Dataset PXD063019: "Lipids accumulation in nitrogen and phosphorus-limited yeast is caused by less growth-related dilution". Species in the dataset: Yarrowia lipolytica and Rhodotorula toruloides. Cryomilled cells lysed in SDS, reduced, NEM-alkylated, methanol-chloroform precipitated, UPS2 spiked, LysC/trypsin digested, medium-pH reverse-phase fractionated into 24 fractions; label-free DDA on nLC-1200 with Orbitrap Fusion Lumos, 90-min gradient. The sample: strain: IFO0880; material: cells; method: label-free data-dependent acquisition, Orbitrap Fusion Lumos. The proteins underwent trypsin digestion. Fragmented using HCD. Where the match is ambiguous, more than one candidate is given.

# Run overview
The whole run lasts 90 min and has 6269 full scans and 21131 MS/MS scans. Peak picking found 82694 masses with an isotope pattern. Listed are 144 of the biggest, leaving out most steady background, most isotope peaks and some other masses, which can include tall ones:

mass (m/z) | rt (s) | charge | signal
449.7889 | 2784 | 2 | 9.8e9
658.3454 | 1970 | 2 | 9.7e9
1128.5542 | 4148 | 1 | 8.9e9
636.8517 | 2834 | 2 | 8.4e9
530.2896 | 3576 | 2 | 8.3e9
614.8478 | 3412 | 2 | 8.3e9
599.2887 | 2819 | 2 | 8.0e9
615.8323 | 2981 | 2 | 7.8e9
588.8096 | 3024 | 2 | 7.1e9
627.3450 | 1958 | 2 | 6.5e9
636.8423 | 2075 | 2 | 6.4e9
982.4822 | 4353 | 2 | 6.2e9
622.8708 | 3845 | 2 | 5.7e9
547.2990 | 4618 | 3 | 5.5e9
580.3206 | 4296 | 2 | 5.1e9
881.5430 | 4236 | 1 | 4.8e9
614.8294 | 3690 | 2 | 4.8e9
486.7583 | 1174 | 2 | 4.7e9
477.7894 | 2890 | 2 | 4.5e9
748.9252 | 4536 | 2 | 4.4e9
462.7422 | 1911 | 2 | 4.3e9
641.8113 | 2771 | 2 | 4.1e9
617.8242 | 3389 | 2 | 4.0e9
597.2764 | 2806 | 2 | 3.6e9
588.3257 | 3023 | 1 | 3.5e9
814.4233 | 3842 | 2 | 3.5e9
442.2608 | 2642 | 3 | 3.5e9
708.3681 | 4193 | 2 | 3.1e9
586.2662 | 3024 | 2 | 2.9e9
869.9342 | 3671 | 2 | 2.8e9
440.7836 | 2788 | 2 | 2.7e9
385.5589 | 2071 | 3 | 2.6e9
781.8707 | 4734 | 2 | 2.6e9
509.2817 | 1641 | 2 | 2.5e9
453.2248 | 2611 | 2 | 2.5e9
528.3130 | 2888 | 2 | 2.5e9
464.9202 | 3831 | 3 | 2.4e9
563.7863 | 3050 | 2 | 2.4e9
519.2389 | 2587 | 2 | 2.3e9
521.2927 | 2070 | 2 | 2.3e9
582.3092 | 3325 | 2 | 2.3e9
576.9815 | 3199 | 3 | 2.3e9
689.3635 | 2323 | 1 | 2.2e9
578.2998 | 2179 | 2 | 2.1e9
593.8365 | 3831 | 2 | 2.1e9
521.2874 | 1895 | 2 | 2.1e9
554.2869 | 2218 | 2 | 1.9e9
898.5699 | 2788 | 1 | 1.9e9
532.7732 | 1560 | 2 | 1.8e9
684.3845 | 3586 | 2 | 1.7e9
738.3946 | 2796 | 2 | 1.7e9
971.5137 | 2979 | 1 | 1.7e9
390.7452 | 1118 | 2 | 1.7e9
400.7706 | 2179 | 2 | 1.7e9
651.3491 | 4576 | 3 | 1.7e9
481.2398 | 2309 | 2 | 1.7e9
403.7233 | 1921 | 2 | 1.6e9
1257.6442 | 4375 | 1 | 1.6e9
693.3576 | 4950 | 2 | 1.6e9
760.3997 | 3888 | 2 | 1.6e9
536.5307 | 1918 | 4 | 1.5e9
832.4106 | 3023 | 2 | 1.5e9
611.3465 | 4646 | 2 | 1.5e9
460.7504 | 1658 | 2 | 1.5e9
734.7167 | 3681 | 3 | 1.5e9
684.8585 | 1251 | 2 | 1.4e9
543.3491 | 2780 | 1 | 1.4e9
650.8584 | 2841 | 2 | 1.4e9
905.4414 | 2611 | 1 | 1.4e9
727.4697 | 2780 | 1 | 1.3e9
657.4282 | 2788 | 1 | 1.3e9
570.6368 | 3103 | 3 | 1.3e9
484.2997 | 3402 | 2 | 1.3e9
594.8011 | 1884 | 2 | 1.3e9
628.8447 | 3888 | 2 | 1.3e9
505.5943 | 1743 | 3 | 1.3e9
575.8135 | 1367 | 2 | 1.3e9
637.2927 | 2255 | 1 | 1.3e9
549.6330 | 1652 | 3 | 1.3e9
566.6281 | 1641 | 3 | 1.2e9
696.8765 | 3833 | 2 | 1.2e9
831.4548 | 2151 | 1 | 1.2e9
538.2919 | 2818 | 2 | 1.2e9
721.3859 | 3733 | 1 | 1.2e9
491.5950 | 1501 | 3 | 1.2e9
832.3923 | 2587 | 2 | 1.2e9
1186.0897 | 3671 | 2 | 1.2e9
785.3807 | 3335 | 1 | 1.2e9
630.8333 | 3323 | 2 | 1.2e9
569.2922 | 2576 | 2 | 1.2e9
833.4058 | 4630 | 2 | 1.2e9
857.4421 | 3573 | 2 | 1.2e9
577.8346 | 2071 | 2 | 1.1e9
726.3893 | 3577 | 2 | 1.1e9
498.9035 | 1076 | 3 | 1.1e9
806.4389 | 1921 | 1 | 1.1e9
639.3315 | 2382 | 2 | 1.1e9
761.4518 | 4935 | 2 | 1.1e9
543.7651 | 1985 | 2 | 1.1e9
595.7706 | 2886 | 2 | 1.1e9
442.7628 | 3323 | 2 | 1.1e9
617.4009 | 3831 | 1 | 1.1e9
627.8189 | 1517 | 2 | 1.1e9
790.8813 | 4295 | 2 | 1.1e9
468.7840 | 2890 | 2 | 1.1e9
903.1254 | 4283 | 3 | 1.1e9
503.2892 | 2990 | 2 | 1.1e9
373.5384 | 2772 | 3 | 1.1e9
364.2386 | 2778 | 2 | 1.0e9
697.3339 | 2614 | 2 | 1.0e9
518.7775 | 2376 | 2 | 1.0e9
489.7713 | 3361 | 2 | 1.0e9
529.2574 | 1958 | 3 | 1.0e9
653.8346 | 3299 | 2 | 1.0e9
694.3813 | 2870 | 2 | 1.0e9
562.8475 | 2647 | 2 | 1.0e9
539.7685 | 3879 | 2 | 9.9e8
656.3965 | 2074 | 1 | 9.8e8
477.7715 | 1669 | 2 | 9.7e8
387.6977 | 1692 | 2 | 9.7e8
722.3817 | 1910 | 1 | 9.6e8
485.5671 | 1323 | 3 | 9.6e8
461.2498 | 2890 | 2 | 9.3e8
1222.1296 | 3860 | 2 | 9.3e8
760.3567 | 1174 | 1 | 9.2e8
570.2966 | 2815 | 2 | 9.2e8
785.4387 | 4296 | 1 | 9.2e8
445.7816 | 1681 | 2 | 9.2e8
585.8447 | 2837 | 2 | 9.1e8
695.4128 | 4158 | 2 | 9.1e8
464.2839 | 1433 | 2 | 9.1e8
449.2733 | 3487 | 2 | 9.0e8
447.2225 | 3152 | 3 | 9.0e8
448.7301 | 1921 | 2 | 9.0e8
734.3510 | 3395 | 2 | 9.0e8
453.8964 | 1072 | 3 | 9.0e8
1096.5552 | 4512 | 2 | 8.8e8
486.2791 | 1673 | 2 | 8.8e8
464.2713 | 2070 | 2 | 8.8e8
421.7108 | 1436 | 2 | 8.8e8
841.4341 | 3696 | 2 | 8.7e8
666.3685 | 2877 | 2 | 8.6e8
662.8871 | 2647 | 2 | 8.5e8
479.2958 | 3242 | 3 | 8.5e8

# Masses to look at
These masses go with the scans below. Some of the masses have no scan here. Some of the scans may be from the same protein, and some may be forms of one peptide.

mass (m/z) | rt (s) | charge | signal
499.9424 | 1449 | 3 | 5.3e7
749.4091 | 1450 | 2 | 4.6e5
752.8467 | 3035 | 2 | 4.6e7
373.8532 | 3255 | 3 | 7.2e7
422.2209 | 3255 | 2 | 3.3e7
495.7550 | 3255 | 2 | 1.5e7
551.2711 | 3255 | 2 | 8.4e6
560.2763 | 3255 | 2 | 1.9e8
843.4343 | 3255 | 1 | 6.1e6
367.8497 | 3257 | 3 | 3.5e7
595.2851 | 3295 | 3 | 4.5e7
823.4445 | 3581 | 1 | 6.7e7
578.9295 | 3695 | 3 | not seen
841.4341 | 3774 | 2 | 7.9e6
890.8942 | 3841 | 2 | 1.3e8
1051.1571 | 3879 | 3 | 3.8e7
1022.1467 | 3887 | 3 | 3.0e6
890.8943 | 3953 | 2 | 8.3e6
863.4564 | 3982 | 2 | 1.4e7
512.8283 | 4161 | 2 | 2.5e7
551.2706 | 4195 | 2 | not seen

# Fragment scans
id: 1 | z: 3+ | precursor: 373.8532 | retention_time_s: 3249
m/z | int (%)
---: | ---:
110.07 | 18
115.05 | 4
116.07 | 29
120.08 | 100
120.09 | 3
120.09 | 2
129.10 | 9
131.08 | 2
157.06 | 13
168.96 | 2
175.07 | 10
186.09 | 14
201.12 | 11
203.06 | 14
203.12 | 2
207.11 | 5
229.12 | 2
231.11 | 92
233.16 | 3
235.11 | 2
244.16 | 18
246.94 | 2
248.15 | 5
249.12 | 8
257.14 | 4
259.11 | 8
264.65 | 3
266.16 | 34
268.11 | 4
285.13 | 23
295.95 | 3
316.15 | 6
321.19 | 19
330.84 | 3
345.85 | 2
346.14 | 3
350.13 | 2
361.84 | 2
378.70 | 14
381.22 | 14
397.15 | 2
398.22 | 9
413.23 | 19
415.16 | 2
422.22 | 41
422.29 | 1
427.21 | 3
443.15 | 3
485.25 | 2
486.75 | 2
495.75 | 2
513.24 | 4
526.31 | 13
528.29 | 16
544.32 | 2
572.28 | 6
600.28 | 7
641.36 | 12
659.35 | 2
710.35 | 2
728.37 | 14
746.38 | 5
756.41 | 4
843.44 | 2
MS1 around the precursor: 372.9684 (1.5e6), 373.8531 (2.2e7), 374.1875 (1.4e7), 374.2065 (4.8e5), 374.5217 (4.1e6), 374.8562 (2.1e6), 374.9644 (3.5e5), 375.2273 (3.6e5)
Annotation: 116.07 [y_1 +P]; 244.16 [y_2 +K]; 381.22 [y_3 +H]; 528.29 [y_4 +F]; 264.65 [y_4++]; 321.19 [y_5++ +L]; 756.41 [y_6 +D]; 378.70 [y_6++]; 843.44 [y_7 +S]; 422.22 [y_7++]; 495.75 [y_8++ +F]; 330.84 [y_8+++]; 486.75 [y_8-H2O++]; 259.11 [b_2-H2O]; 346.14 [b_3-H2O]; 249.12 [a_2]; 175.07 [internal-SD-CO]; 201.12 [internal-DL-CO]; 203.06 [internal-SD]; 207.11 [internal-FS-CO]; 229.12 [internal-DL]; 235.11 [internal-FS]; 257.14 [internal-FH-CO]; 266.16 [internal-HK]; 285.13 [internal-FH]; 316.15 [internal-SDL]; 350.13 [internal-FSD]; 398.22 [internal-LFH]; 413.23 [internal-FHK]; 513.24 [internal-DLFH]; 526.31 [internal-LFHK]; 110.07 [H immonium]; 120.08 [F immonium]
Assignment: EFSDLFHKP (0.99)
Protein: BY PROTMAP: gi|814543927|emb|CEQ38821.1| SPOSA6832_00270, partial [Sporidiobolus salmonicolor] (FGENESH: predicted gene_2.646, A0A0K3CEJ4)

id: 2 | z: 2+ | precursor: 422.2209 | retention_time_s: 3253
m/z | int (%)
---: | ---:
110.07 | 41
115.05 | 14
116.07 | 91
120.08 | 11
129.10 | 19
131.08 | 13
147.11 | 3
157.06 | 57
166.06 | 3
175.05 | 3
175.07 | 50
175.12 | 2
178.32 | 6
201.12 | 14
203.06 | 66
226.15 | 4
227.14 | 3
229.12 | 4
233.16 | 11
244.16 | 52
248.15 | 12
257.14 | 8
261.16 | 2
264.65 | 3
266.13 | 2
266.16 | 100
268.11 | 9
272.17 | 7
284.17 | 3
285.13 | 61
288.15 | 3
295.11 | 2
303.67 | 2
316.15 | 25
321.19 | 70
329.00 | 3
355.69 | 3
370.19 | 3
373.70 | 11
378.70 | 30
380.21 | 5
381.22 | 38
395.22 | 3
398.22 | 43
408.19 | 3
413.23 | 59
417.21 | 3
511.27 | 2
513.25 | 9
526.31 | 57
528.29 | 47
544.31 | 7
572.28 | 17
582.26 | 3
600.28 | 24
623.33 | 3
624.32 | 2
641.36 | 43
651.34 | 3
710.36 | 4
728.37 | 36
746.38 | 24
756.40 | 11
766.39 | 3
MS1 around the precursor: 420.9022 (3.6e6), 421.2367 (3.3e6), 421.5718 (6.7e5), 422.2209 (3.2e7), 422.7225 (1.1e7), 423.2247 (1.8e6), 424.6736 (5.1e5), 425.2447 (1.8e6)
Against scan 1, this peptide measures about 276.11 Da lighter. The two peak together, so the shorter may have broken off the longer in the ion source. The peaks in common include scan 1's y_1, y_2, y_3, y_4, y_4++, y_5++, y_6 and y_6++.
Annotation: 116.07 [y_1 +P]; 244.16 [y_2 +K]; 381.22 [y_3 +H]; 528.29 [y_4 +F]; 264.65 [y_4++]; 321.19 [y_5++ +L]; 756.40 [y_6 +D]; 378.70 [y_6++]; 203.06 [b_2 +SD]; 316.15 [b_3 +L]; 600.28 [b_5 +FH]; 728.37 [b_6 +K]; 226.15 [y_2-H2O]; 227.14 [y_2-NH3]; 511.27 [y_4-NH3]; 370.19 [y_6-NH3++]; 582.26 [b_5-H2O]; 710.36 [b_6-H2O]; 355.69 [b_6-H2O++]; 175.07 [a_2]; 288.15 [a_3]; 572.28 [a_5]; 201.12 [internal-DL-CO]; 229.12 [internal-DL]; 233.16 [internal-LF-CO]; 257.14 [internal-FH-CO]; 261.16 [internal-LF]; 266.16 [internal-HK]; 285.13 [internal-FH]; 398.22 [internal-LFH]; 413.23 [internal-FHK]; 513.25 [internal-DLFH]; 526.31 [internal-LFHK]; 110.07 [H immonium]; 120.08 [F immonium]
Assignment: SDLFHKP (0.99)
Protein: BY PROTMAP: gi|814543927|emb|CEQ38821.1| SPOSA6832_00270, partial [Sporidiobolus salmonicolor] (FGENESH: predicted gene_2.646, A0A0K3CEJ4)

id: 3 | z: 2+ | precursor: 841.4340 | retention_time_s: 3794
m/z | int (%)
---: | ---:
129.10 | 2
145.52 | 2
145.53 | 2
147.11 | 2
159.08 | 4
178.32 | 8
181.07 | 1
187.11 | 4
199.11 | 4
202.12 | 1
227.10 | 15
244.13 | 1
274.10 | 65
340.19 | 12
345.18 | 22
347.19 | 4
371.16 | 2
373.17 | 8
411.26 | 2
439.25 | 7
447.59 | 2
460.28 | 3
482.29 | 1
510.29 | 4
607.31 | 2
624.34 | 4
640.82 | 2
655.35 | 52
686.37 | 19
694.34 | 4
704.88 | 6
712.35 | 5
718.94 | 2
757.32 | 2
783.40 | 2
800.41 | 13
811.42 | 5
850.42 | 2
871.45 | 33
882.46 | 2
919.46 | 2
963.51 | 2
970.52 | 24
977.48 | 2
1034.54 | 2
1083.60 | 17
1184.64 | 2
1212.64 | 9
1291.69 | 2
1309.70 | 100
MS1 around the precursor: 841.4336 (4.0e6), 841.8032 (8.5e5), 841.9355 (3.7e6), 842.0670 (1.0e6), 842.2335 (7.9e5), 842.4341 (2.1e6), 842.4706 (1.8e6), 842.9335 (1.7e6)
Annotation: 147.11 [y_1 +K]; 347.19 [y_3 +AE]; 460.28 [y_4 +L]; 686.37 [y_6 +PE]; 800.41 [y_7 +N]; 871.45 [y_8 +A]; 970.52 [y_9 +V]; 1083.60 [y_10 +L]; 1212.64 [y_11 +E]; 1309.70 [y_12 +P]; 655.35 [y_12++]; 704.88 [y_13++ +V]; 159.08 [b_2 +TG]; 274.10 [b_3 +D]; 373.17 [b_4 +V]; 712.35 [b_7 +PEL]; 811.42 [b_8 +V]; 129.10 [y_1-H2O]; 1291.69 [y_12-H2O]; 694.34 [b_7-H2O]; 345.18 [a_4]; 199.11 [internal-PE-CO]; 227.10 [internal-PE]; 340.19 [internal-PEL]; 439.25 [internal-VPEL]; 510.29 [internal-PELVA]; 624.34 [internal-PELVAN]
Assignment: TGDVPELVANPELAEK (0.99)
Protein: UDP-glucose 4-epimerase (FGENESH: predicted gene_1.533, A0A0K3C7N3)

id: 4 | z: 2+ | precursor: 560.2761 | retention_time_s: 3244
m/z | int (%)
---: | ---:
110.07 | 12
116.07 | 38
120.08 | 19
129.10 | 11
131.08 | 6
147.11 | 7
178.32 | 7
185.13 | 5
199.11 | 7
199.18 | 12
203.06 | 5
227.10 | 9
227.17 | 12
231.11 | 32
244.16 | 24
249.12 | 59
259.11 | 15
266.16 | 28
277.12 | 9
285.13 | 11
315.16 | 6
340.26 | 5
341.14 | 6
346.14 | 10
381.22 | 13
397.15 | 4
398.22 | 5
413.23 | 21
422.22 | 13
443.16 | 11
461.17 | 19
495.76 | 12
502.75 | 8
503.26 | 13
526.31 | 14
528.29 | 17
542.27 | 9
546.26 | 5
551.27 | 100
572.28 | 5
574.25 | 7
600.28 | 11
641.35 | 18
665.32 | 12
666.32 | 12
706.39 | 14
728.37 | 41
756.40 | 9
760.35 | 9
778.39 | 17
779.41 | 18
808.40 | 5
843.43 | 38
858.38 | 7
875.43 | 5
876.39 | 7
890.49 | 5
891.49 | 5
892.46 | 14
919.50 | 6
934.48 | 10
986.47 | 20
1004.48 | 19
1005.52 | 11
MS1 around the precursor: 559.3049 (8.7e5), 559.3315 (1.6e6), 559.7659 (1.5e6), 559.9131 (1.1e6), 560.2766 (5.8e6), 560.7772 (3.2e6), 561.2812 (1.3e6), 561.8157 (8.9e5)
Same neutral mass as scan 1, at another charge and at about the same time. The peaks in common include scan 1's y_1, y_2, y_3, y_4, y_6, y_7, y_7++ and y_8++.
Annotation: 116.07 [y_1 +P]; 244.16 [y_2 +K]; 381.22 [y_3 +H]; 528.29 [y_4 +F]; 756.40 [y_6 +DL]; 843.43 [y_7 +S]; 422.22 [y_7++]; 495.76 [y_8++ +F]; 277.12 [b_2 +EF]; 876.39 [b_7]; 1004.48 [b_8 +K]; 502.75 [b_8++]; 259.11 [b_2-H2O]; 346.14 [b_3-H2O]; 461.17 [b_4-H2O]; 574.25 [b_5-H2O]; 858.38 [b_7-H2O]; 986.47 [b_8-H2O]; 249.12 [a_2]; 551.27 [p-H2O++]; 203.06 [internal-SD]; 266.16 [internal-HK]; 285.13 [internal-FH]; 398.22 [internal-LFH]; 413.23 [internal-FHK]; 526.31 [internal-LFHK]; 110.07 [H immonium]; 120.08 [F immonium]
Assignment: EFSDLFHKP (0.99)
Protein: BY PROTMAP: gi|814543927|emb|CEQ38821.1| SPOSA6832_00270, partial [Sporidiobolus salmonicolor] (FGENESH: predicted gene_2.646, A0A0K3CEJ4)

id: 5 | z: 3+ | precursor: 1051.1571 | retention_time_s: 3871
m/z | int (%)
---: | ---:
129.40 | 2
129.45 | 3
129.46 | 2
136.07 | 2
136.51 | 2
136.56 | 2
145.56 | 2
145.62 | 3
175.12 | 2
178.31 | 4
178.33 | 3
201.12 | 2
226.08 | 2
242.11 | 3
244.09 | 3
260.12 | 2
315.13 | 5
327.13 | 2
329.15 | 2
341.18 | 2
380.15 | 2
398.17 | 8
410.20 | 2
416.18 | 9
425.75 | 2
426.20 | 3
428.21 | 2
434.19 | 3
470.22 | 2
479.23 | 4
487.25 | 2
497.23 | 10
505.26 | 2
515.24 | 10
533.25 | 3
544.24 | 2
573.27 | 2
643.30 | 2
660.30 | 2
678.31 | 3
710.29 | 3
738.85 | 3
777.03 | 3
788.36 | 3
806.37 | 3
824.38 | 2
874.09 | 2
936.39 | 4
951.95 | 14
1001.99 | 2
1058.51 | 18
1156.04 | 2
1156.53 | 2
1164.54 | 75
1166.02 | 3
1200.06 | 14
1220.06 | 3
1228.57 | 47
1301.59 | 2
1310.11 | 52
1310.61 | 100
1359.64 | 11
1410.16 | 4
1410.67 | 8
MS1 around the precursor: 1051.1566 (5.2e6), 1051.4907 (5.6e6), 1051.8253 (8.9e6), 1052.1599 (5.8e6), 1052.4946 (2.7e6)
Annotation: 175.12 [y_1 +R]; 710.29 [y_5]; 936.39 [y_7 +PE]; 738.85 [y_12++]; 951.95 [y_16++]; 1058.51 [y_18++ +NV]; 1164.54 [y_20++ +PD]; 1200.06 [y_21++ +A]; 1228.57 [y_22++ +G]; 1310.11 [y_23++ +Y]; 1359.64 [y_24++ +V]; 1410.16 [y_25++ +T]; 434.19 [b_5]; 533.25 [b_6 +V]; 824.38 [b_9 +YGA]; 643.30 [y_10-NH3++]; 1220.06 [y_22-NH3++]; 1301.59 [y_23-NH3++]; 244.09 [b_3-H2O]; 315.13 [b_4-H2O]; 416.18 [b_5-H2O]; 515.24 [b_6-H2O]; 678.31 [b_7-H2O]; 806.37 [b_9-H2O]; 201.12 [internal-TV]; 242.11 [internal-SAT-H2O]; 260.12 [internal-SAT]; 327.13 [internal-PDN]; 329.15 [internal-DNV]; 398.17 [internal-APDN]; 426.20 [internal-PDNV]; 136.07 [Y immonium]; 1310.61 [y_23++ M+1]; 1410.67 [y_25++ M+1]
Assignment: SSSATVYGAPDNVPISESSPLRPESC(nem)YGR (0.90)
Protein: UDP-glucose 4-epimerase (FGENESH: predicted gene_1.533, A0A0K3C7N3)

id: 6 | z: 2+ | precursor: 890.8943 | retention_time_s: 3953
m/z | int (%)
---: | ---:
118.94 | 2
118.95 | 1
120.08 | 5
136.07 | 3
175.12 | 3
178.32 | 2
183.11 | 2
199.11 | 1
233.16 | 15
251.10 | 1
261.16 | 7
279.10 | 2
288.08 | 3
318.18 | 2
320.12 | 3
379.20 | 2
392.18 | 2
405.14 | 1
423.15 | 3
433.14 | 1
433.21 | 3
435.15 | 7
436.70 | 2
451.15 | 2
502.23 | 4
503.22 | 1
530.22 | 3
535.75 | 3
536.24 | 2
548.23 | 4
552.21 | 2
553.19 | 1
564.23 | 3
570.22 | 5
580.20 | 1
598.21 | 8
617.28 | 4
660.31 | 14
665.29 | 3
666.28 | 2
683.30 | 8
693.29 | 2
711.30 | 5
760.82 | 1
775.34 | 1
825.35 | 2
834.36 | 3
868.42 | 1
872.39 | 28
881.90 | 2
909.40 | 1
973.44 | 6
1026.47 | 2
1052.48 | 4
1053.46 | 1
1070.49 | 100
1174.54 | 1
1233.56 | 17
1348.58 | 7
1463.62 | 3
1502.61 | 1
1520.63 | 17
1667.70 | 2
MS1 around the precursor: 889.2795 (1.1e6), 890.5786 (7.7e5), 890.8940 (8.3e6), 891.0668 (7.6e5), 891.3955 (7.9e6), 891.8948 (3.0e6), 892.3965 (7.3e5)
Annotation: 175.12 [y_1 +R]; 660.31 [y_5]; 775.34 [y_6 +D]; 872.39 [y_7 +P]; 436.70 [y_7++]; 973.44 [y_8 +T]; 1070.49 [y_9 +P]; 535.75 [y_9++]; 1233.56 [y_10 +Y]; 617.28 [y_10++]; 1348.58 [y_11 +D]; 1463.62 [y_12 +D]; 1520.63 [y_13 +G]; 760.82 [y_13++]; 1667.70 [y_14 +F]; 834.36 [y_14++]; 261.16 [b_2 +IF]; 318.18 [b_3 +G]; 433.21 [b_4 +D]; 548.23 [b_5 +D]; 711.30 [b_6 +Y]; 909.40 [b_8 +PT]; 1052.48 [y_9-H2O]; 666.28 [y_11-NH3++]; 825.35 [y_14-H2O++]; 530.22 [b_5-H2O]; 693.29 [b_6-H2O]; 233.16 [a_2]; 683.30 [a_6]; 199.11 [internal-PT]; 251.10 [internal-DY-CO]; 279.10 [internal-DY]; 288.08 [internal-GDD]; 320.12 [internal-FGD]; 435.15 [internal-FGDD]; 451.15 [internal-GDDY]; 120.08 [F immonium]; 136.07 [Y immonium]
Assignment: IFGDDYPTPDGTC(nem)VR (0.99)
Protein: UDP-glucose 4-epimerase (FGENESH: predicted gene_1.533, A0A0K3C7N3)

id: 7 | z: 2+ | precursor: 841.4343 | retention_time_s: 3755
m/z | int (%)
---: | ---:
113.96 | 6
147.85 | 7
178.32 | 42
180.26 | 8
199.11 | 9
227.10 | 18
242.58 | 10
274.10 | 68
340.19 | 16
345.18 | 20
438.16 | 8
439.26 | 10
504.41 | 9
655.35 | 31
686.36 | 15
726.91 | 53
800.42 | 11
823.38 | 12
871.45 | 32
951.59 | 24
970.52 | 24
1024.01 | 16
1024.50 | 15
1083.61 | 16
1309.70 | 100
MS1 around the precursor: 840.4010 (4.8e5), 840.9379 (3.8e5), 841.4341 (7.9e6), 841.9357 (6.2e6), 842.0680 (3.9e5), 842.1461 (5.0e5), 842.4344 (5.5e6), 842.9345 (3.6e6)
The same precursor as scan 3. Shared peaks include scan 3's b_3, y_6, y_7, y_8, y_9, y_10, y_12 and y_12++.
Annotation: 686.36 [y_6]; 800.42 [y_7 +N]; 871.45 [y_8 +A]; 970.52 [y_9 +V]; 1083.61 [y_10 +L]; 1309.70 [y_12 +PE]; 655.35 [y_12++]; 274.10 [b_3 +TGD]; 199.11 [internal-PE-CO]; 227.10 [internal-PE]; 340.19 [internal-PEL]; 439.26 [internal-VPEL]
Assignment: TGDVPELVANPELAEK (0.90)
Protein: UDP-glucose 4-epimerase (FGENESH: predicted gene_1.533, A0A0K3C7N3)

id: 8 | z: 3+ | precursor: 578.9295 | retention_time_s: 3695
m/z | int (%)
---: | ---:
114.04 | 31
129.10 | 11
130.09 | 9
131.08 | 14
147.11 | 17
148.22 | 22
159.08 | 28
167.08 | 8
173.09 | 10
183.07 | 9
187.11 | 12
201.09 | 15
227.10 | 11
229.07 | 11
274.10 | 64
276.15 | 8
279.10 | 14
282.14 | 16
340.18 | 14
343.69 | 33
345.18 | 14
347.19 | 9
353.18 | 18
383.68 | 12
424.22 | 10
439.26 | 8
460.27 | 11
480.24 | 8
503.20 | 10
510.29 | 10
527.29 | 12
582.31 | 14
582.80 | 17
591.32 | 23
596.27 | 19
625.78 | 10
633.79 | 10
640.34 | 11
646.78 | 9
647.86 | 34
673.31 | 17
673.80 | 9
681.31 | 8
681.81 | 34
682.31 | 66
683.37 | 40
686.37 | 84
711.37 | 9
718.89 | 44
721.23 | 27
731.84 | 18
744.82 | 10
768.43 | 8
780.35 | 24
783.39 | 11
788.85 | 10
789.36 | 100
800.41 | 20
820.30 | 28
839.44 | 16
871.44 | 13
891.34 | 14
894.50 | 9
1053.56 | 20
Relative to scan 7, this peptide measures about 52.91 Da heavier. Shared peaks include scan 7's b_3, y_6, y_7 and y_8. Shifted by that mass, divided by the ion's charge: scan 7's y_12++ to 681.81.
Annotation: 147.11 [y_1 +K]; 276.15 [y_2 +E]; 347.19 [y_3 +A]; 460.27 [y_4 +L]; 686.37 [y_6 +PE]; 343.69 [y_6++]; 800.41 [y_7 +N]; 871.44 [y_8 +A]; 681.81 [y_12++]; 788.85 [y_14++ +DV]; 159.08 [b_2 +TG]; 274.10 [b_3 +D]; 129.10 [y_1-H2O]; 130.09 [y_1-NH3]; 783.39 [y_7-NH3]; 780.35 [y_14-NH3++]; 131.08 [a_2]; 340.18 [internal-PEL]
Assignment: TGDVPELVANPELAEK + an iron(III) ion in place of three protons (+52.911 Da) (site open) (0.90)
Protein: UDP-glucose 4-epimerase (FGENESH: predicted gene_1.533, A0A0K3C7N3)

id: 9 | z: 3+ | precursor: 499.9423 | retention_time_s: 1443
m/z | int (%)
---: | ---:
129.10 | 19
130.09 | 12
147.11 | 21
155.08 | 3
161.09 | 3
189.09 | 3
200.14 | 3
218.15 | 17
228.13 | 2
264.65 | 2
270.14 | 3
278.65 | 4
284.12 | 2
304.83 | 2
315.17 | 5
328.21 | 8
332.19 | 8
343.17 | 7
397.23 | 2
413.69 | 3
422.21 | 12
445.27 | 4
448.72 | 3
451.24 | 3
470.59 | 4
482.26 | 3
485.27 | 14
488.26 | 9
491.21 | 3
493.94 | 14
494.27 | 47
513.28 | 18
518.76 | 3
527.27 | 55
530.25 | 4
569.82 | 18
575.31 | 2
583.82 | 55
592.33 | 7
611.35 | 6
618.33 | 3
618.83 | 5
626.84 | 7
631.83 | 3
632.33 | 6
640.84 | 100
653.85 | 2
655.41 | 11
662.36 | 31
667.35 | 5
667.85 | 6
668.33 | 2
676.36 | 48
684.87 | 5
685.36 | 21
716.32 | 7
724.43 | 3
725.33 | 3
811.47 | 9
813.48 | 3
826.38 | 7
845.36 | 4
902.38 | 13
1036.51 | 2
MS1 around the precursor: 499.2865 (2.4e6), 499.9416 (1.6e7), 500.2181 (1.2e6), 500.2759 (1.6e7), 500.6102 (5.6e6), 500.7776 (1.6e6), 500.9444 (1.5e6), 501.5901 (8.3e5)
Annotation: 147.11 [y_1 +K]; 218.15 [y_2 +A]; 332.19 [y_3 +N]; 445.27 [y_4 +L]; 655.41 [y_6 +PL]; 328.21 [y_6++]; 813.48 [y_8 +GT]; 278.65 [b_4++]; 343.17 [b_5++ +E]; 422.21 [b_7++ +GT]; 527.27 [b_9++ +PL]; 583.82 [b_10++ +L]; 640.84 [b_11++ +N]; 676.36 [b_12++ +A]; 129.10 [y_1-H2O]; 130.09 [y_1-NH3]; 200.14 [y_2-H2O]; 315.17 [y_3-NH3]; 725.33 [b_6-NH3]; 826.38 [b_7-NH3]; 413.69 [b_7-NH3++]; 1036.51 [b_9-NH3]; 518.76 [b_9-NH3++]; 575.31 [b_10-NH3++]; 631.83 [b_11-H2O++]; 632.33 [b_11-NH3++]; 667.35 [b_12-H2O++]; 667.85 [b_12-NH3++]; 493.94 [p-H2O+++]; 494.27 [p-NH3+++]; 228.13 [internal-LN]
Assignment: NRREEGTPLLNAK (0.99)
Protein: BY PROTMAP: gi|814543927|emb|CEQ38821.1| SPOSA6832_00270, partial [Sporidiobolus salmonicolor] (FGENESH: predicted gene_2.646, A0A0K3CEJ4)

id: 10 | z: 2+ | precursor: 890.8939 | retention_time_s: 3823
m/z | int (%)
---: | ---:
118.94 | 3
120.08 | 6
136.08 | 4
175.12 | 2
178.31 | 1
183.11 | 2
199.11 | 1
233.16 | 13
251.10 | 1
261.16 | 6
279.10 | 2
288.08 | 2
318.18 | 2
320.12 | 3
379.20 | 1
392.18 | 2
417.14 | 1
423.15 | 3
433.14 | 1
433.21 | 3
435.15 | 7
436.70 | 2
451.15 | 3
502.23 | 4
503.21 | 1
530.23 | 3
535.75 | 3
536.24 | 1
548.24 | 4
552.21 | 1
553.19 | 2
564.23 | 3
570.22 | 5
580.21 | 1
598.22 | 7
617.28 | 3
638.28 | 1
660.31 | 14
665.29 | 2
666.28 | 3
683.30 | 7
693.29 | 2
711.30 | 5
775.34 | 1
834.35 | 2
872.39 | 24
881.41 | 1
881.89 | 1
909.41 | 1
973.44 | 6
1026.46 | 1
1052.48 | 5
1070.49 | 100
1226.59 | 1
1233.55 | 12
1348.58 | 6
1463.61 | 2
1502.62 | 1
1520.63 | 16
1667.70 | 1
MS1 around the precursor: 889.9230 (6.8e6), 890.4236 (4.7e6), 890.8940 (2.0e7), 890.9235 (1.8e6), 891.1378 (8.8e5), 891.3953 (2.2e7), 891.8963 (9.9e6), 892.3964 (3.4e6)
Same precursor as scan 6, but 2 min earlier. Shared peaks include scan 6's y_9++, y_10, y_10++, y_11, y_12, y_13, y_14 and y_14++.
Annotation: 175.12 [y_1 +R]; 660.31 [y_5]; 775.34 [y_6 +D]; 872.39 [y_7 +P]; 436.70 [y_7++]; 973.44 [y_8 +T]; 1070.49 [y_9 +P]; 535.75 [y_9++]; 1233.55 [y_10 +Y]; 617.28 [y_10++]; 1348.58 [y_11 +D]; 1463.61 [y_12 +D]; 1520.63 [y_13 +G]; 1667.70 [y_14 +F]; 834.35 [y_14++]; 261.16 [b_2 +IF]; 318.18 [b_3 +G]; 433.21 [b_4 +D]; 548.24 [b_5 +D]; 711.30 [b_6 +Y]; 909.41 [b_8 +PT]; 1052.48 [y_9-H2O]; 666.28 [y_11-NH3++]; 1502.62 [y_13-H2O]; 530.23 [b_5-H2O]; 693.29 [b_6-H2O]; 233.16 [a_2]; 683.30 [a_6]; 881.89 [p-H2O++]; 199.11 [internal-PT]; 251.10 [internal-DY-CO]; 279.10 [internal-DY]; 288.08 [internal-GDD]; 320.12 [internal-FGD]; 435.15 [internal-FGDD]; 451.15 [internal-GDDY]; 120.08 [F immonium]; 136.08 [Y immonium]
Assignment: IFGDDYPTPDGTC(nem)VR (0.99)
Protein: UDP-glucose 4-epimerase (FGENESH: predicted gene_1.533, A0A0K3C7N3)

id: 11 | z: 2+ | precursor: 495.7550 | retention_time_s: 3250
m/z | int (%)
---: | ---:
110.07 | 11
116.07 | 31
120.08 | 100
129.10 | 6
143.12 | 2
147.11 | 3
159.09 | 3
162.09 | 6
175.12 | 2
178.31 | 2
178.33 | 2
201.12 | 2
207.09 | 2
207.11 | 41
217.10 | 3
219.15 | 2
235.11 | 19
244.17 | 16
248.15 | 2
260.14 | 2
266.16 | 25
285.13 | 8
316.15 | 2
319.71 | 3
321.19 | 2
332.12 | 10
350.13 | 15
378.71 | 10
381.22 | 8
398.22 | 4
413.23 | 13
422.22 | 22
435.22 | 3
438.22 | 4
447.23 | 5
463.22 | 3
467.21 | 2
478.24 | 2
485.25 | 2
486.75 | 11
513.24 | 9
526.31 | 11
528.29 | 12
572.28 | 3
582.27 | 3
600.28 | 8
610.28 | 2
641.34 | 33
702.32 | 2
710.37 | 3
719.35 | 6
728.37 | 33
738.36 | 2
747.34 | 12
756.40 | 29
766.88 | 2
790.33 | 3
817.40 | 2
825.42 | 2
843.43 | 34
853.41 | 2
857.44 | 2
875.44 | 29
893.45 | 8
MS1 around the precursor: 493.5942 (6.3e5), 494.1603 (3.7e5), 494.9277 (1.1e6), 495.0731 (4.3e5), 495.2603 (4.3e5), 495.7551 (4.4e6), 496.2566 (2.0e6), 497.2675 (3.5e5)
Compared with scan 4, this peptide measures about 129.04 Da lighter. The two peak together, so the shorter may have broken off the longer in the ion source. Recurring here: scan 4's y_1, y_2, y_3, y_4, y_6, y_7 and y_7++. Shifted by that mass, divided by the ion's charge: scan 4's b_7 to 747.34 (b_6 here), b_8 to 875.44 (b_7 here), b_8++ to 438.22 (b_7++ here).
Annotation: 116.07 [y_1 +P]; 244.17 [y_2 +K]; 381.22 [y_3 +H]; 528.29 [y_4 +F]; 321.19 [y_5++ +L]; 756.40 [y_6 +D]; 378.71 [y_6++]; 843.43 [y_7 +S]; 422.22 [y_7++]; 235.11 [b_2 +FS]; 350.13 [b_3 +D]; 463.22 [b_4 +L]; 610.28 [b_5 +F]; 747.34 [b_6 +H]; 875.44 [b_7 +K]; 438.22 [b_7++]; 825.42 [y_7-H2O]; 217.10 [b_2-H2O]; 332.12 [b_3-H2O]; 857.44 [b_7-H2O]; 207.11 [a_2]; 435.22 [a_4]; 719.35 [a_6]; 486.75 [p-H2O++]; 266.16 [internal-HK]; 285.13 [internal-FH]; 316.15 [internal-SDL]; 398.22 [internal-LFH]; 413.23 [internal-FHK]; 513.24 [internal-DLFH]; 526.31 [internal-LFHK]; 110.07 [H immonium]; 120.08 [F immonium]
Assignment: FSDLFHKP (0.99)
Protein: BY PROTMAP: gi|814543927|emb|CEQ38821.1| SPOSA6832_00270, partial [Sporidiobolus salmonicolor] (FGENESH: predicted gene_2.646, A0A0K3CEJ4)

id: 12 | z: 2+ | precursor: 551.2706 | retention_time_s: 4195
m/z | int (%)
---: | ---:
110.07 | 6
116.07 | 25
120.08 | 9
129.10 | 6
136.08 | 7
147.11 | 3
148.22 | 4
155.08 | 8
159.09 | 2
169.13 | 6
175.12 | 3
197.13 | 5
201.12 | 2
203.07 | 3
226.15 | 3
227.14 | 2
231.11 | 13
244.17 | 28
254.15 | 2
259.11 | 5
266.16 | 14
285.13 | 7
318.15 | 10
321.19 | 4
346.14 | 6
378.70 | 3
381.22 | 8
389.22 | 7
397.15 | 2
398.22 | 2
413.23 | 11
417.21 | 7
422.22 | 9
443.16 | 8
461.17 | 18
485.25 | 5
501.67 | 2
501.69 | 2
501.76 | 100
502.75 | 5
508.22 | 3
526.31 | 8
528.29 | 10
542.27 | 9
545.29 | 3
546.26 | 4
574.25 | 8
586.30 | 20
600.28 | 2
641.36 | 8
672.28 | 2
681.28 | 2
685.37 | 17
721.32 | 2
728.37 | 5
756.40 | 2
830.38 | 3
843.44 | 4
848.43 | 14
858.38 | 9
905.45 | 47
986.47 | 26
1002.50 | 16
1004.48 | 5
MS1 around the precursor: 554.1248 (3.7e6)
Against scan 4, the neutral mass is about 18.01 Da lighter. The peaks in common include scan 4's y_1, y_2, y_3, y_4, y_6, y_7 and y_7++. Moved by the same mass: that scan's b_2 to 259.11, b_7 to 858.38, b_8 to 986.47.
Annotation: 116.07 [y_1 +P]; 244.17 [y_2 +K]; 381.22 [y_3 +H]; 528.29 [y_4 +F]; 321.19 [y_5++ +L]; 756.40 [y_6 +D]; 378.70 [y_6++]; 843.44 [y_7 +S]; 422.22 [y_7++]; 259.11 [b_2 +(pyro)-EF]; 346.14 [b_3 +S]; 461.17 [b_4 +D]; 574.25 [b_5 +L]; 721.32 [b_6 +F]; 858.38 [b_7 +H]; 986.47 [b_8 +K]; 226.15 [y_2-H2O]; 227.14 [y_2-NH3]; 443.16 [b_4-H2O]; 231.11 [a_2]; 318.15 [a_3]; 546.26 [a_5]; 830.38 [a_7]; 542.27 [p-H2O++]; 398.22 [internal-LFH]; 413.23 [internal-FHK]; 526.31 [internal-LFHK]; 110.07 [H immonium]; 120.08 [F immonium]
Assignment: (pyro)-EFSDLFHKP (0.70); alternatively anything else (0.30)
Protein: BY PROTMAP: gi|814543927|emb|CEQ38821.1| SPOSA6832_00270, partial [Sporidiobolus salmonicolor] (FGENESH: predicted gene_2.646, A0A0K3CEJ4), if the peptide is right

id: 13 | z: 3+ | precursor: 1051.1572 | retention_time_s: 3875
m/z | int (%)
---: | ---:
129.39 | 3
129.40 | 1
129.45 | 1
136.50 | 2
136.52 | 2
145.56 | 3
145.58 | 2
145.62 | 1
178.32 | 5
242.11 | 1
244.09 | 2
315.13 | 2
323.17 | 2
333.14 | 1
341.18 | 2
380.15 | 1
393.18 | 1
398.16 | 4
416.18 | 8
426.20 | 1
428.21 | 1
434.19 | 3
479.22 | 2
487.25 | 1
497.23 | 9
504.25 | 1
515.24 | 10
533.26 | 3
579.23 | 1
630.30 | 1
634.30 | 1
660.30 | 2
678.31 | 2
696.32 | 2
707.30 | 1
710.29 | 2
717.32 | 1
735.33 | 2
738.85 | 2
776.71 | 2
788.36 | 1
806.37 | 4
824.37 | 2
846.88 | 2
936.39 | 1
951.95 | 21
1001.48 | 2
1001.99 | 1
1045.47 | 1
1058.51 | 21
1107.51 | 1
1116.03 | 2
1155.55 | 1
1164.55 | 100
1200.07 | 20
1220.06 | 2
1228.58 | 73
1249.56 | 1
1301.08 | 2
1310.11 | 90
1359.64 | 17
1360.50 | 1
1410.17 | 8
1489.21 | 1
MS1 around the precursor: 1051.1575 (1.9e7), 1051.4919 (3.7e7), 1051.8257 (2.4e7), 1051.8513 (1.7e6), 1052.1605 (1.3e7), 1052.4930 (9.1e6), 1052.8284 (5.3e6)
The same precursor as scan 5 and at about the same time. The peaks in common include that scan's y_16++, y_18++, y_20++, y_21++, y_22++, y_23++, y_24++ and y_25++.
Annotation: 710.29 [y_5]; 936.39 [y_7 +PE]; 738.85 [y_12++]; 846.88 [y_14++ +SE]; 951.95 [y_16++ +PI]; 1001.48 [y_17++ +V]; 1058.51 [y_18++ +N]; 1116.03 [y_19++ +D]; 1164.55 [y_20++ +P]; 1200.07 [y_21++ +A]; 1228.58 [y_22++ +G]; 1310.11 [y_23++ +Y]; 1359.64 [y_24++ +V]; 1410.17 [y_25++ +T]; 1489.21 [y_27++ +SA]; 333.14 [b_4]; 434.19 [b_5 +T]; 533.26 [b_6 +V]; 696.32 [b_7 +Y]; 824.37 [b_9 +GA]; 1249.56 [b_13]; 1107.51 [y_19-NH3++]; 1155.55 [y_20-H2O++]; 1220.06 [y_22-NH3++]; 244.09 [b_3-H2O]; 315.13 [b_4-H2O]; 416.18 [b_5-H2O]; 515.24 [b_6-H2O]; 678.31 [b_7-H2O]; 735.33 [b_8-H2O]; 806.37 [b_9-H2O]; 1045.47 [p-NH3+++]; 398.16 [internal-APDN]; 426.20 [internal-PDNV]
Assignment: SSSATVYGAPDNVPISESSPLRPESC(nem)YGR (0.99)
Protein: UDP-glucose 4-epimerase (FGENESH: predicted gene_1.533, A0A0K3C7N3)

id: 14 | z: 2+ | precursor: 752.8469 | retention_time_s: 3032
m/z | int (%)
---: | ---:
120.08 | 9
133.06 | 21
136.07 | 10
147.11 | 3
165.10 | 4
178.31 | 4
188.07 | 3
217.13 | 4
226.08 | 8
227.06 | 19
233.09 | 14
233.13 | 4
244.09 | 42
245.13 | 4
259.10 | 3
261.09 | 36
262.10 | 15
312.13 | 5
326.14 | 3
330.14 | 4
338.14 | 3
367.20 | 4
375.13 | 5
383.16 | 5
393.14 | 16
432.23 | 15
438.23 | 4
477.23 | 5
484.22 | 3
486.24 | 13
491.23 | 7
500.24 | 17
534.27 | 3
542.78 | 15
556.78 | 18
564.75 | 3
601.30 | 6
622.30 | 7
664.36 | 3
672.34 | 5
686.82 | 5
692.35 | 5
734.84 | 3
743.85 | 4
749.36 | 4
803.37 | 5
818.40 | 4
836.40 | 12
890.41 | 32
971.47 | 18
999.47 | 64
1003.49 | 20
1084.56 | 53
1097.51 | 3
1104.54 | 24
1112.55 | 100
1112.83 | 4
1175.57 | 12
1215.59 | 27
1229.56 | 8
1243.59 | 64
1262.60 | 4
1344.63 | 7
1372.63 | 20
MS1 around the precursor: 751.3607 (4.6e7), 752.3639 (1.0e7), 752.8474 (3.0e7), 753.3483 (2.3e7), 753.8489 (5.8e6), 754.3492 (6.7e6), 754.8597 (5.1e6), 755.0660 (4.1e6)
Annotation: 133.06 [y_1 +N]; 262.10 [y_2 +E]; 393.14 [y_3 +M]; 1229.56 [y_10]; 432.23 [b_3 +FQR]; 692.35 [b_5 +PY]; 749.36 [b_6 +G]; 836.40 [b_7 +S]; 999.47 [b_8 +Y]; 500.24 [b_8++]; 1112.55 [b_9 +I]; 556.78 [b_9++]; 1243.59 [b_10 +M]; 622.30 [b_10++]; 1372.63 [b_11 +E]; 686.82 [b_11++]; 244.09 [y_2-H2O]; 375.13 [y_3-H2O]; 259.10 [b_2-NH3]; 818.40 [b_7-H2O]; 491.23 [b_8-H2O++]; 664.36 [a_5]; 971.47 [a_8]; 1084.56 [a_9]; 1215.59 [a_10]; 1344.63 [a_11]; 217.13 [internal-IM-CO]; 233.09 [internal-ME-CO]; 245.13 [internal-IM]; 261.09 [internal-ME]; 120.08 [F immonium]; 136.07 [Y immonium]
Assignment: FQRPYGSYIMEN (0.99)
Protein: BY PROTMAP: gi|814543927|emb|CEQ38821.1| SPOSA6832_00270, partial [Sporidiobolus salmonicolor] (FGENESH: predicted gene_2.646, A0A0K3CEJ4)

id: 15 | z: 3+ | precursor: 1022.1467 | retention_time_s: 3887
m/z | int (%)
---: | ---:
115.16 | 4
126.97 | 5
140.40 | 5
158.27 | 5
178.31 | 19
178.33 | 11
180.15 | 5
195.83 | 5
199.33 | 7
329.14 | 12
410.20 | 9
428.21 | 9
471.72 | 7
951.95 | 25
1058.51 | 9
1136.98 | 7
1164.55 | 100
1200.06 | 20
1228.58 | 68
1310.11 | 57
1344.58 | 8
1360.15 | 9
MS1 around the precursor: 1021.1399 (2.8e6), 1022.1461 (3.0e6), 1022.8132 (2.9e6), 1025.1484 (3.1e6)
Relative to scan 5, the neutral mass is about 87.03 Da lighter. Shared peaks include scan 5's y_16++, y_18++, y_20++, y_21++, y_22++ and y_23++.
Annotation: 951.95 [y_16++]; 1058.51 [y_18++ +NV]; 1164.55 [y_20++ +PD]; 1200.06 [y_21++ +A]; 1228.58 [y_22++ +G]; 1310.11 [y_23++ +Y]; 329.14 [b_4-H2O]; 428.21 [b_5-H2O]
Assignment: SSATVYGAPDNVPISESSPLRPESC(nem)YGR (0.60); alternatively anything else (0.40)
Protein: UDP-glucose 4-epimerase (FGENESH: predicted gene_1.533, A0A0K3C7N3), if the peptide is right

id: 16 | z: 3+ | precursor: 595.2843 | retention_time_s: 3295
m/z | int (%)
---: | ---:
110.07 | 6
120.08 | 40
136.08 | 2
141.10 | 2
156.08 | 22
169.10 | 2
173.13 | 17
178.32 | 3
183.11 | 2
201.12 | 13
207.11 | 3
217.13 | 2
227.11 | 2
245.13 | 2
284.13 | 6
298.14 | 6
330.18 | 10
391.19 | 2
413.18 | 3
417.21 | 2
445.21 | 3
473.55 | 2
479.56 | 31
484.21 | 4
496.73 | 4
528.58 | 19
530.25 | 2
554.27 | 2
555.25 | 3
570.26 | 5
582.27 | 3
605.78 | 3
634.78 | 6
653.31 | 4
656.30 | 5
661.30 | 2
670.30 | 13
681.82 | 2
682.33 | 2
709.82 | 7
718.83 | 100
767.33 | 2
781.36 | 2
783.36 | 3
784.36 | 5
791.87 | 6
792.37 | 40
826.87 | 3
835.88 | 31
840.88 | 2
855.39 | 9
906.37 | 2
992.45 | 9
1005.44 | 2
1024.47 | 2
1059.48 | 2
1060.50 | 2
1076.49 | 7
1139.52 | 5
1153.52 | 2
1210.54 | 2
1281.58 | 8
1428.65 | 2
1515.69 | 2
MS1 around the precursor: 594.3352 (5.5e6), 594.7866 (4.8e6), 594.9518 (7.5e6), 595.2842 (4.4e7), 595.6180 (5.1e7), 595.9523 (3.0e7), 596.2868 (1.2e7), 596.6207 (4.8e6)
Annotation: 156.08 [y_1 +H]; 227.11 [y_2 +A]; 284.13 [y_3 +G]; 413.18 [y_4 +E]; 484.21 [y_5 +A]; 555.25 [y_6 +A]; 656.30 [y_7 +T]; 784.36 [y_8 +Q]; 855.39 [y_9 +A]; 992.45 [y_10 +H]; 496.73 [y_10++]; 1139.52 [y_11 +F]; 570.26 [y_11++]; 634.78 [y_12++ +E]; 670.30 [y_13++ +A]; 718.83 [y_14++ +P]; 479.56 [y_14+++]; 792.37 [y_15++ +F]; 528.58 [y_15+++]; 835.88 [y_16++ +S]; 201.12 [b_2 +IS]; 767.33 [y_8-NH3]; 661.30 [y_13-H2O++]; 709.82 [y_14-H2O++]; 783.36 [y_15-H2O++]; 826.87 [y_16-H2O++]; 183.11 [b_2-H2O]; 330.18 [b_3-H2O]; 173.13 [a_2]; 141.10 [internal-PA-CO]; 169.10 [internal-PA]; 217.13 [internal-FP-CO]; 245.13 [internal-FP]; 298.14 [internal-PAE]; 445.21 [internal-FPAE]; 582.27 [internal-PAEFH]; 653.31 [internal-PAEFHA]; 110.07 [H immonium]; 120.08 [F immonium]
Assignment: ISFPAEFHAQTAAEGAH (0.99)
Protein: BY PROTMAP: gi|814543927|emb|CEQ38821.1| SPOSA6832_00270, partial [Sporidiobolus salmonicolor] (FGENESH: predicted gene_2.646, A0A0K3CEJ4)

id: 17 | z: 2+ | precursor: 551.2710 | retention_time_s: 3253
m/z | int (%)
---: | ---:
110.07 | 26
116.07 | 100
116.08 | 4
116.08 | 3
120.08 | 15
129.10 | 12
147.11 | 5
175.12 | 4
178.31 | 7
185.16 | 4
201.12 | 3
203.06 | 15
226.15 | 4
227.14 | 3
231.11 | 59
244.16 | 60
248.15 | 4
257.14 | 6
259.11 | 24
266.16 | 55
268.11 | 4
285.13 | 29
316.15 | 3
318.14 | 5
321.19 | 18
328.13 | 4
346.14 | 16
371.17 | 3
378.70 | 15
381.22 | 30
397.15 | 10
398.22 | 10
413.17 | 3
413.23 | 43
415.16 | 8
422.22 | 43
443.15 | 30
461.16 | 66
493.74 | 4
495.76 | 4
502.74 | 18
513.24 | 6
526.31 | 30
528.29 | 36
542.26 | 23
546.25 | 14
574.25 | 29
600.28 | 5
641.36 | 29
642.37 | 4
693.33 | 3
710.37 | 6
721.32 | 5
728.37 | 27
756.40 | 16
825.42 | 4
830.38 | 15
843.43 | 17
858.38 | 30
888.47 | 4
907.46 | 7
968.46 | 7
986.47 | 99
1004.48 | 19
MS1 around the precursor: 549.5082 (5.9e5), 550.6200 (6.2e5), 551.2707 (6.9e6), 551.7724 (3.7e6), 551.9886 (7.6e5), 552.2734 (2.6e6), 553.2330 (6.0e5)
Against scan 4, this peptide measures about 18.01 Da lighter. Recurring here: that scan's y_1, y_2, y_3, y_4, y_6, y_7, y_7++ and y_8++. Shifted by that mass, divided by the ion's charge: scan 4's b_2 to 259.11, b_7 to 858.38, b_8 to 986.47, b_8++ to 493.74.
Annotation: 116.07 [y_1 +P]; 244.16 [y_2 +K]; 381.22 [y_3 +H]; 528.29 [y_4 +F]; 321.19 [y_5++ +L]; 756.40 [y_6 +D]; 378.70 [y_6++]; 843.43 [y_7 +S]; 422.22 [y_7++]; 495.76 [y_8++ +F]; 259.11 [b_2 +(pyro)-EF]; 346.14 [b_3 +S]; 461.16 [b_4 +D]; 574.25 [b_5 +L]; 721.32 [b_6 +F]; 858.38 [b_7 +H]; 986.47 [b_8 +K]; 493.74 [b_8++]; 226.15 [y_2-H2O]; 227.14 [y_2-NH3]; 825.42 [y_7-H2O]; 328.13 [b_3-H2O]; 443.15 [b_4-H2O]; 968.46 [b_8-H2O]; 231.11 [a_2]; 318.14 [a_3]; 546.25 [a_5]; 693.33 [a_6]; 830.38 [a_7]; 542.26 [p-H2O++]; 203.06 [internal-SD]; 257.14 [internal-FH-CO]; 266.16 [internal-HK]; 285.13 [internal-FH]; 316.15 [internal-SDL]; 398.22 [internal-LFH]; 413.23 [internal-FHK]; 513.24 [internal-DLFH]; 526.31 [internal-LFHK]; 110.07 [H immonium]; 120.08 [F immonium]
Assignment: (pyro)-EFSDLFHKP (0.90)
Protein: BY PROTMAP: gi|814543927|emb|CEQ38821.1| SPOSA6832_00270, partial [Sporidiobolus salmonicolor] (FGENESH: predicted gene_2.646, A0A0K3CEJ4)

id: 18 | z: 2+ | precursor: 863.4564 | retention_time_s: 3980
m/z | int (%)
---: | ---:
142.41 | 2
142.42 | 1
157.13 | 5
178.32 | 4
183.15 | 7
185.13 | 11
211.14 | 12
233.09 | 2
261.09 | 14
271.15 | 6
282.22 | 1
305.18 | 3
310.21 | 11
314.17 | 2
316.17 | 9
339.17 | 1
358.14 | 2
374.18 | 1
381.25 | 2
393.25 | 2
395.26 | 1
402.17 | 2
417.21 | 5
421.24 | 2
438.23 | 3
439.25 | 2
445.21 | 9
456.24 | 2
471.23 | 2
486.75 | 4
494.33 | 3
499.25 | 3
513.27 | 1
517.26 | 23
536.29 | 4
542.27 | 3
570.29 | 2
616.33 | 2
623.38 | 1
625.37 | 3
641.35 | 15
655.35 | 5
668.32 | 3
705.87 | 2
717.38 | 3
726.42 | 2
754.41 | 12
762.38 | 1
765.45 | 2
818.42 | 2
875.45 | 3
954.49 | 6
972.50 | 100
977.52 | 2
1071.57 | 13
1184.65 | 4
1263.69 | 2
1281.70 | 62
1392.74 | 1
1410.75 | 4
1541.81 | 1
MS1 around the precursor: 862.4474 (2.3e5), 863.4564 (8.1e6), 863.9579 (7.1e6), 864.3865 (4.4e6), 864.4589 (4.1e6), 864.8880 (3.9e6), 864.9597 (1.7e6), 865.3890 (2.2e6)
Annotation: 305.18 [y_3 +GTK]; 517.26 [y_5 +PN(deam)]; 616.33 [y_6 +V]; 717.38 [y_7 +T]; 818.42 [y_8 +T]; 875.45 [y_9 +G]; 972.50 [y_10 +P]; 486.75 [y_10++]; 1071.57 [y_11 +V]; 536.29 [y_11++]; 1184.65 [y_12 +I]; 1281.70 [y_13 +P]; 641.35 [y_13++]; 1410.75 [y_14 +E]; 705.87 [y_14++]; 1541.81 [y_15 +M]; 185.13 [b_2 +AL]; 316.17 [b_3 +M]; 445.21 [b_4 +E]; 542.27 [b_5 +P]; 655.35 [b_6 +I]; 754.41 [b_7 +V]; 499.25 [y_5-H2O]; 954.49 [y_10-H2O]; 1263.69 [y_13-H2O]; 1392.74 [y_14-H2O]; 762.38 [y_15-H2O++]; 157.13 [a_2]; 417.21 [a_4]; 726.42 [a_7]; 183.15 [internal-PI-CO]; 211.14 [internal-PI]; 233.09 [internal-ME-CO]; 261.09 [internal-ME]; 310.21 [internal-PIV]; 358.14 [internal-MEP]; 374.18 [internal-LME]; 456.24 [internal-PGTTV]; 471.23 [internal-LMEP]
Assignment: ALMEPIVPGTTVPN(deam)GTK (0.98)
Protein: BY PROTMAP: gi|814543927|emb|CEQ38821.1| SPOSA6832_00270, partial [Sporidiobolus salmonicolor] (FGENESH: predicted gene_2.646, A0A0K3CEJ4)

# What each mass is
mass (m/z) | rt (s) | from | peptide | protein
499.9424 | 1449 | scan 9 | NRREEGTPLLNAK | BY PROTMAP: gi|814543927|emb|CEQ38821.1| SPOSA6832_00270, partial [Sporidiobolus salmonicolor] (A0A0K3CEJ4)
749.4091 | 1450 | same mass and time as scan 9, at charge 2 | NRREEGTPLLNAK | BY PROTMAP: gi|814543927|emb|CEQ38821.1| SPOSA6832_00270, partial [Sporidiobolus salmonicolor] (A0A0K3CEJ4)
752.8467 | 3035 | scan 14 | FQRPYGSYIMEN | BY PROTMAP: gi|814543927|emb|CEQ38821.1| SPOSA6832_00270, partial [Sporidiobolus salmonicolor] (A0A0K3CEJ4)
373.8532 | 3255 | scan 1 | EFSDLFHKP | BY PROTMAP: gi|814543927|emb|CEQ38821.1| SPOSA6832_00270, partial [Sporidiobolus salmonicolor] (A0A0K3CEJ4)
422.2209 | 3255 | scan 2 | SDLFHKP | BY PROTMAP: gi|814543927|emb|CEQ38821.1| SPOSA6832_00270, partial [Sporidiobolus salmonicolor] (A0A0K3CEJ4)
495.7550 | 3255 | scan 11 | FSDLFHKP | BY PROTMAP: gi|814543927|emb|CEQ38821.1| SPOSA6832_00270, partial [Sporidiobolus salmonicolor] (A0A0K3CEJ4)
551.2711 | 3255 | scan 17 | (pyro)-EFSDLFHKP | BY PROTMAP: gi|814543927|emb|CEQ38821.1| SPOSA6832_00270, partial [Sporidiobolus salmonicolor] (A0A0K3CEJ4)
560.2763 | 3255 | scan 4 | EFSDLFHKP | BY PROTMAP: gi|814543927|emb|CEQ38821.1| SPOSA6832_00270, partial [Sporidiobolus salmonicolor] (A0A0K3CEJ4)
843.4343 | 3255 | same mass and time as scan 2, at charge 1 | SDLFHKP | BY PROTMAP: gi|814543927|emb|CEQ38821.1| SPOSA6832_00270, partial [Sporidiobolus salmonicolor] (A0A0K3CEJ4)
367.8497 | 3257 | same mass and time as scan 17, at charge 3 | (pyro)-EFSDLFHKP | BY PROTMAP: gi|814543927|emb|CEQ38821.1| SPOSA6832_00270, partial [Sporidiobolus salmonicolor] (A0A0K3CEJ4)
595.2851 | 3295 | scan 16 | ISFPAEFHAQTAAEGAH | BY PROTMAP: gi|814543927|emb|CEQ38821.1| SPOSA6832_00270, partial [Sporidiobolus salmonicolor] (A0A0K3CEJ4)
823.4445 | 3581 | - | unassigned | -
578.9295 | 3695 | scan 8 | TGDVPELVANPELAEK with an iron(III) ion in place of three protons (+52.911 Da); the site is not settled | UDP-glucose 4-epimerase (A0A0K3C7N3)
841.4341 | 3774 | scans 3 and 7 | TGDVPELVANPELAEK | UDP-glucose 4-epimerase (A0A0K3C7N3)
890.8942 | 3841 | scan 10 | IFGDDYPTPDGTC(nem)VR | UDP-glucose 4-epimerase (A0A0K3C7N3)
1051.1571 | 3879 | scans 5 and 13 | SSSATVYGAPDNVPISESSPLRPESC(nem)YGR | UDP-glucose 4-epimerase (A0A0K3C7N3)
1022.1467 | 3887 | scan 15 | SSATVYGAPDNVPISESSPLRPESC(nem)YGR (uncertain) | UDP-glucose 4-epimerase (A0A0K3C7N3), if the peptide is right
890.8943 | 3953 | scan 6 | IFGDDYPTPDGTC(nem)VR | UDP-glucose 4-epimerase (A0A0K3C7N3)
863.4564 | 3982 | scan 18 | ALMEPIVPGTTVPN(deam)GTK | BY PROTMAP: gi|814543927|emb|CEQ38821.1| SPOSA6832_00270, partial [Sporidiobolus salmonicolor] (A0A0K3CEJ4)
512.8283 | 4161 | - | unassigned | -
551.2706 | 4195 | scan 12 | (pyro)-EFSDLFHKP (uncertain) | BY PROTMAP: gi|814543927|emb|CEQ38821.1| SPOSA6832_00270, partial [Sporidiobolus salmonicolor] (A0A0K3CEJ4), if the peptide is right

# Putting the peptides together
- Scans 1, 2, 4, 9, 11, 14, 16, 17 and 18: 7 peptides of BY PROTMAP: gi|814543927|emb|CEQ38821.1| SPOSA6832_00270, partial [Sporidiobolus salmonicolor] (FGENESH: predicted gene_2.646, A0A0K3CEJ4). These scans cover residues 67-83, 262-273, 278-294, 423-435 and 469-477 of its 477 residues. Scan 12 may belong here too.
- Scans 3, 5, 6, 7, 8, 10 and 13: 3 peptides of UDP-glucose 4-epimerase (FGENESH: predicted gene_1.533, A0A0K3C7N3). These scans cover residues 146-174, 241-255 and 333-348 of its 380 residues. Scan 15 may belong here too.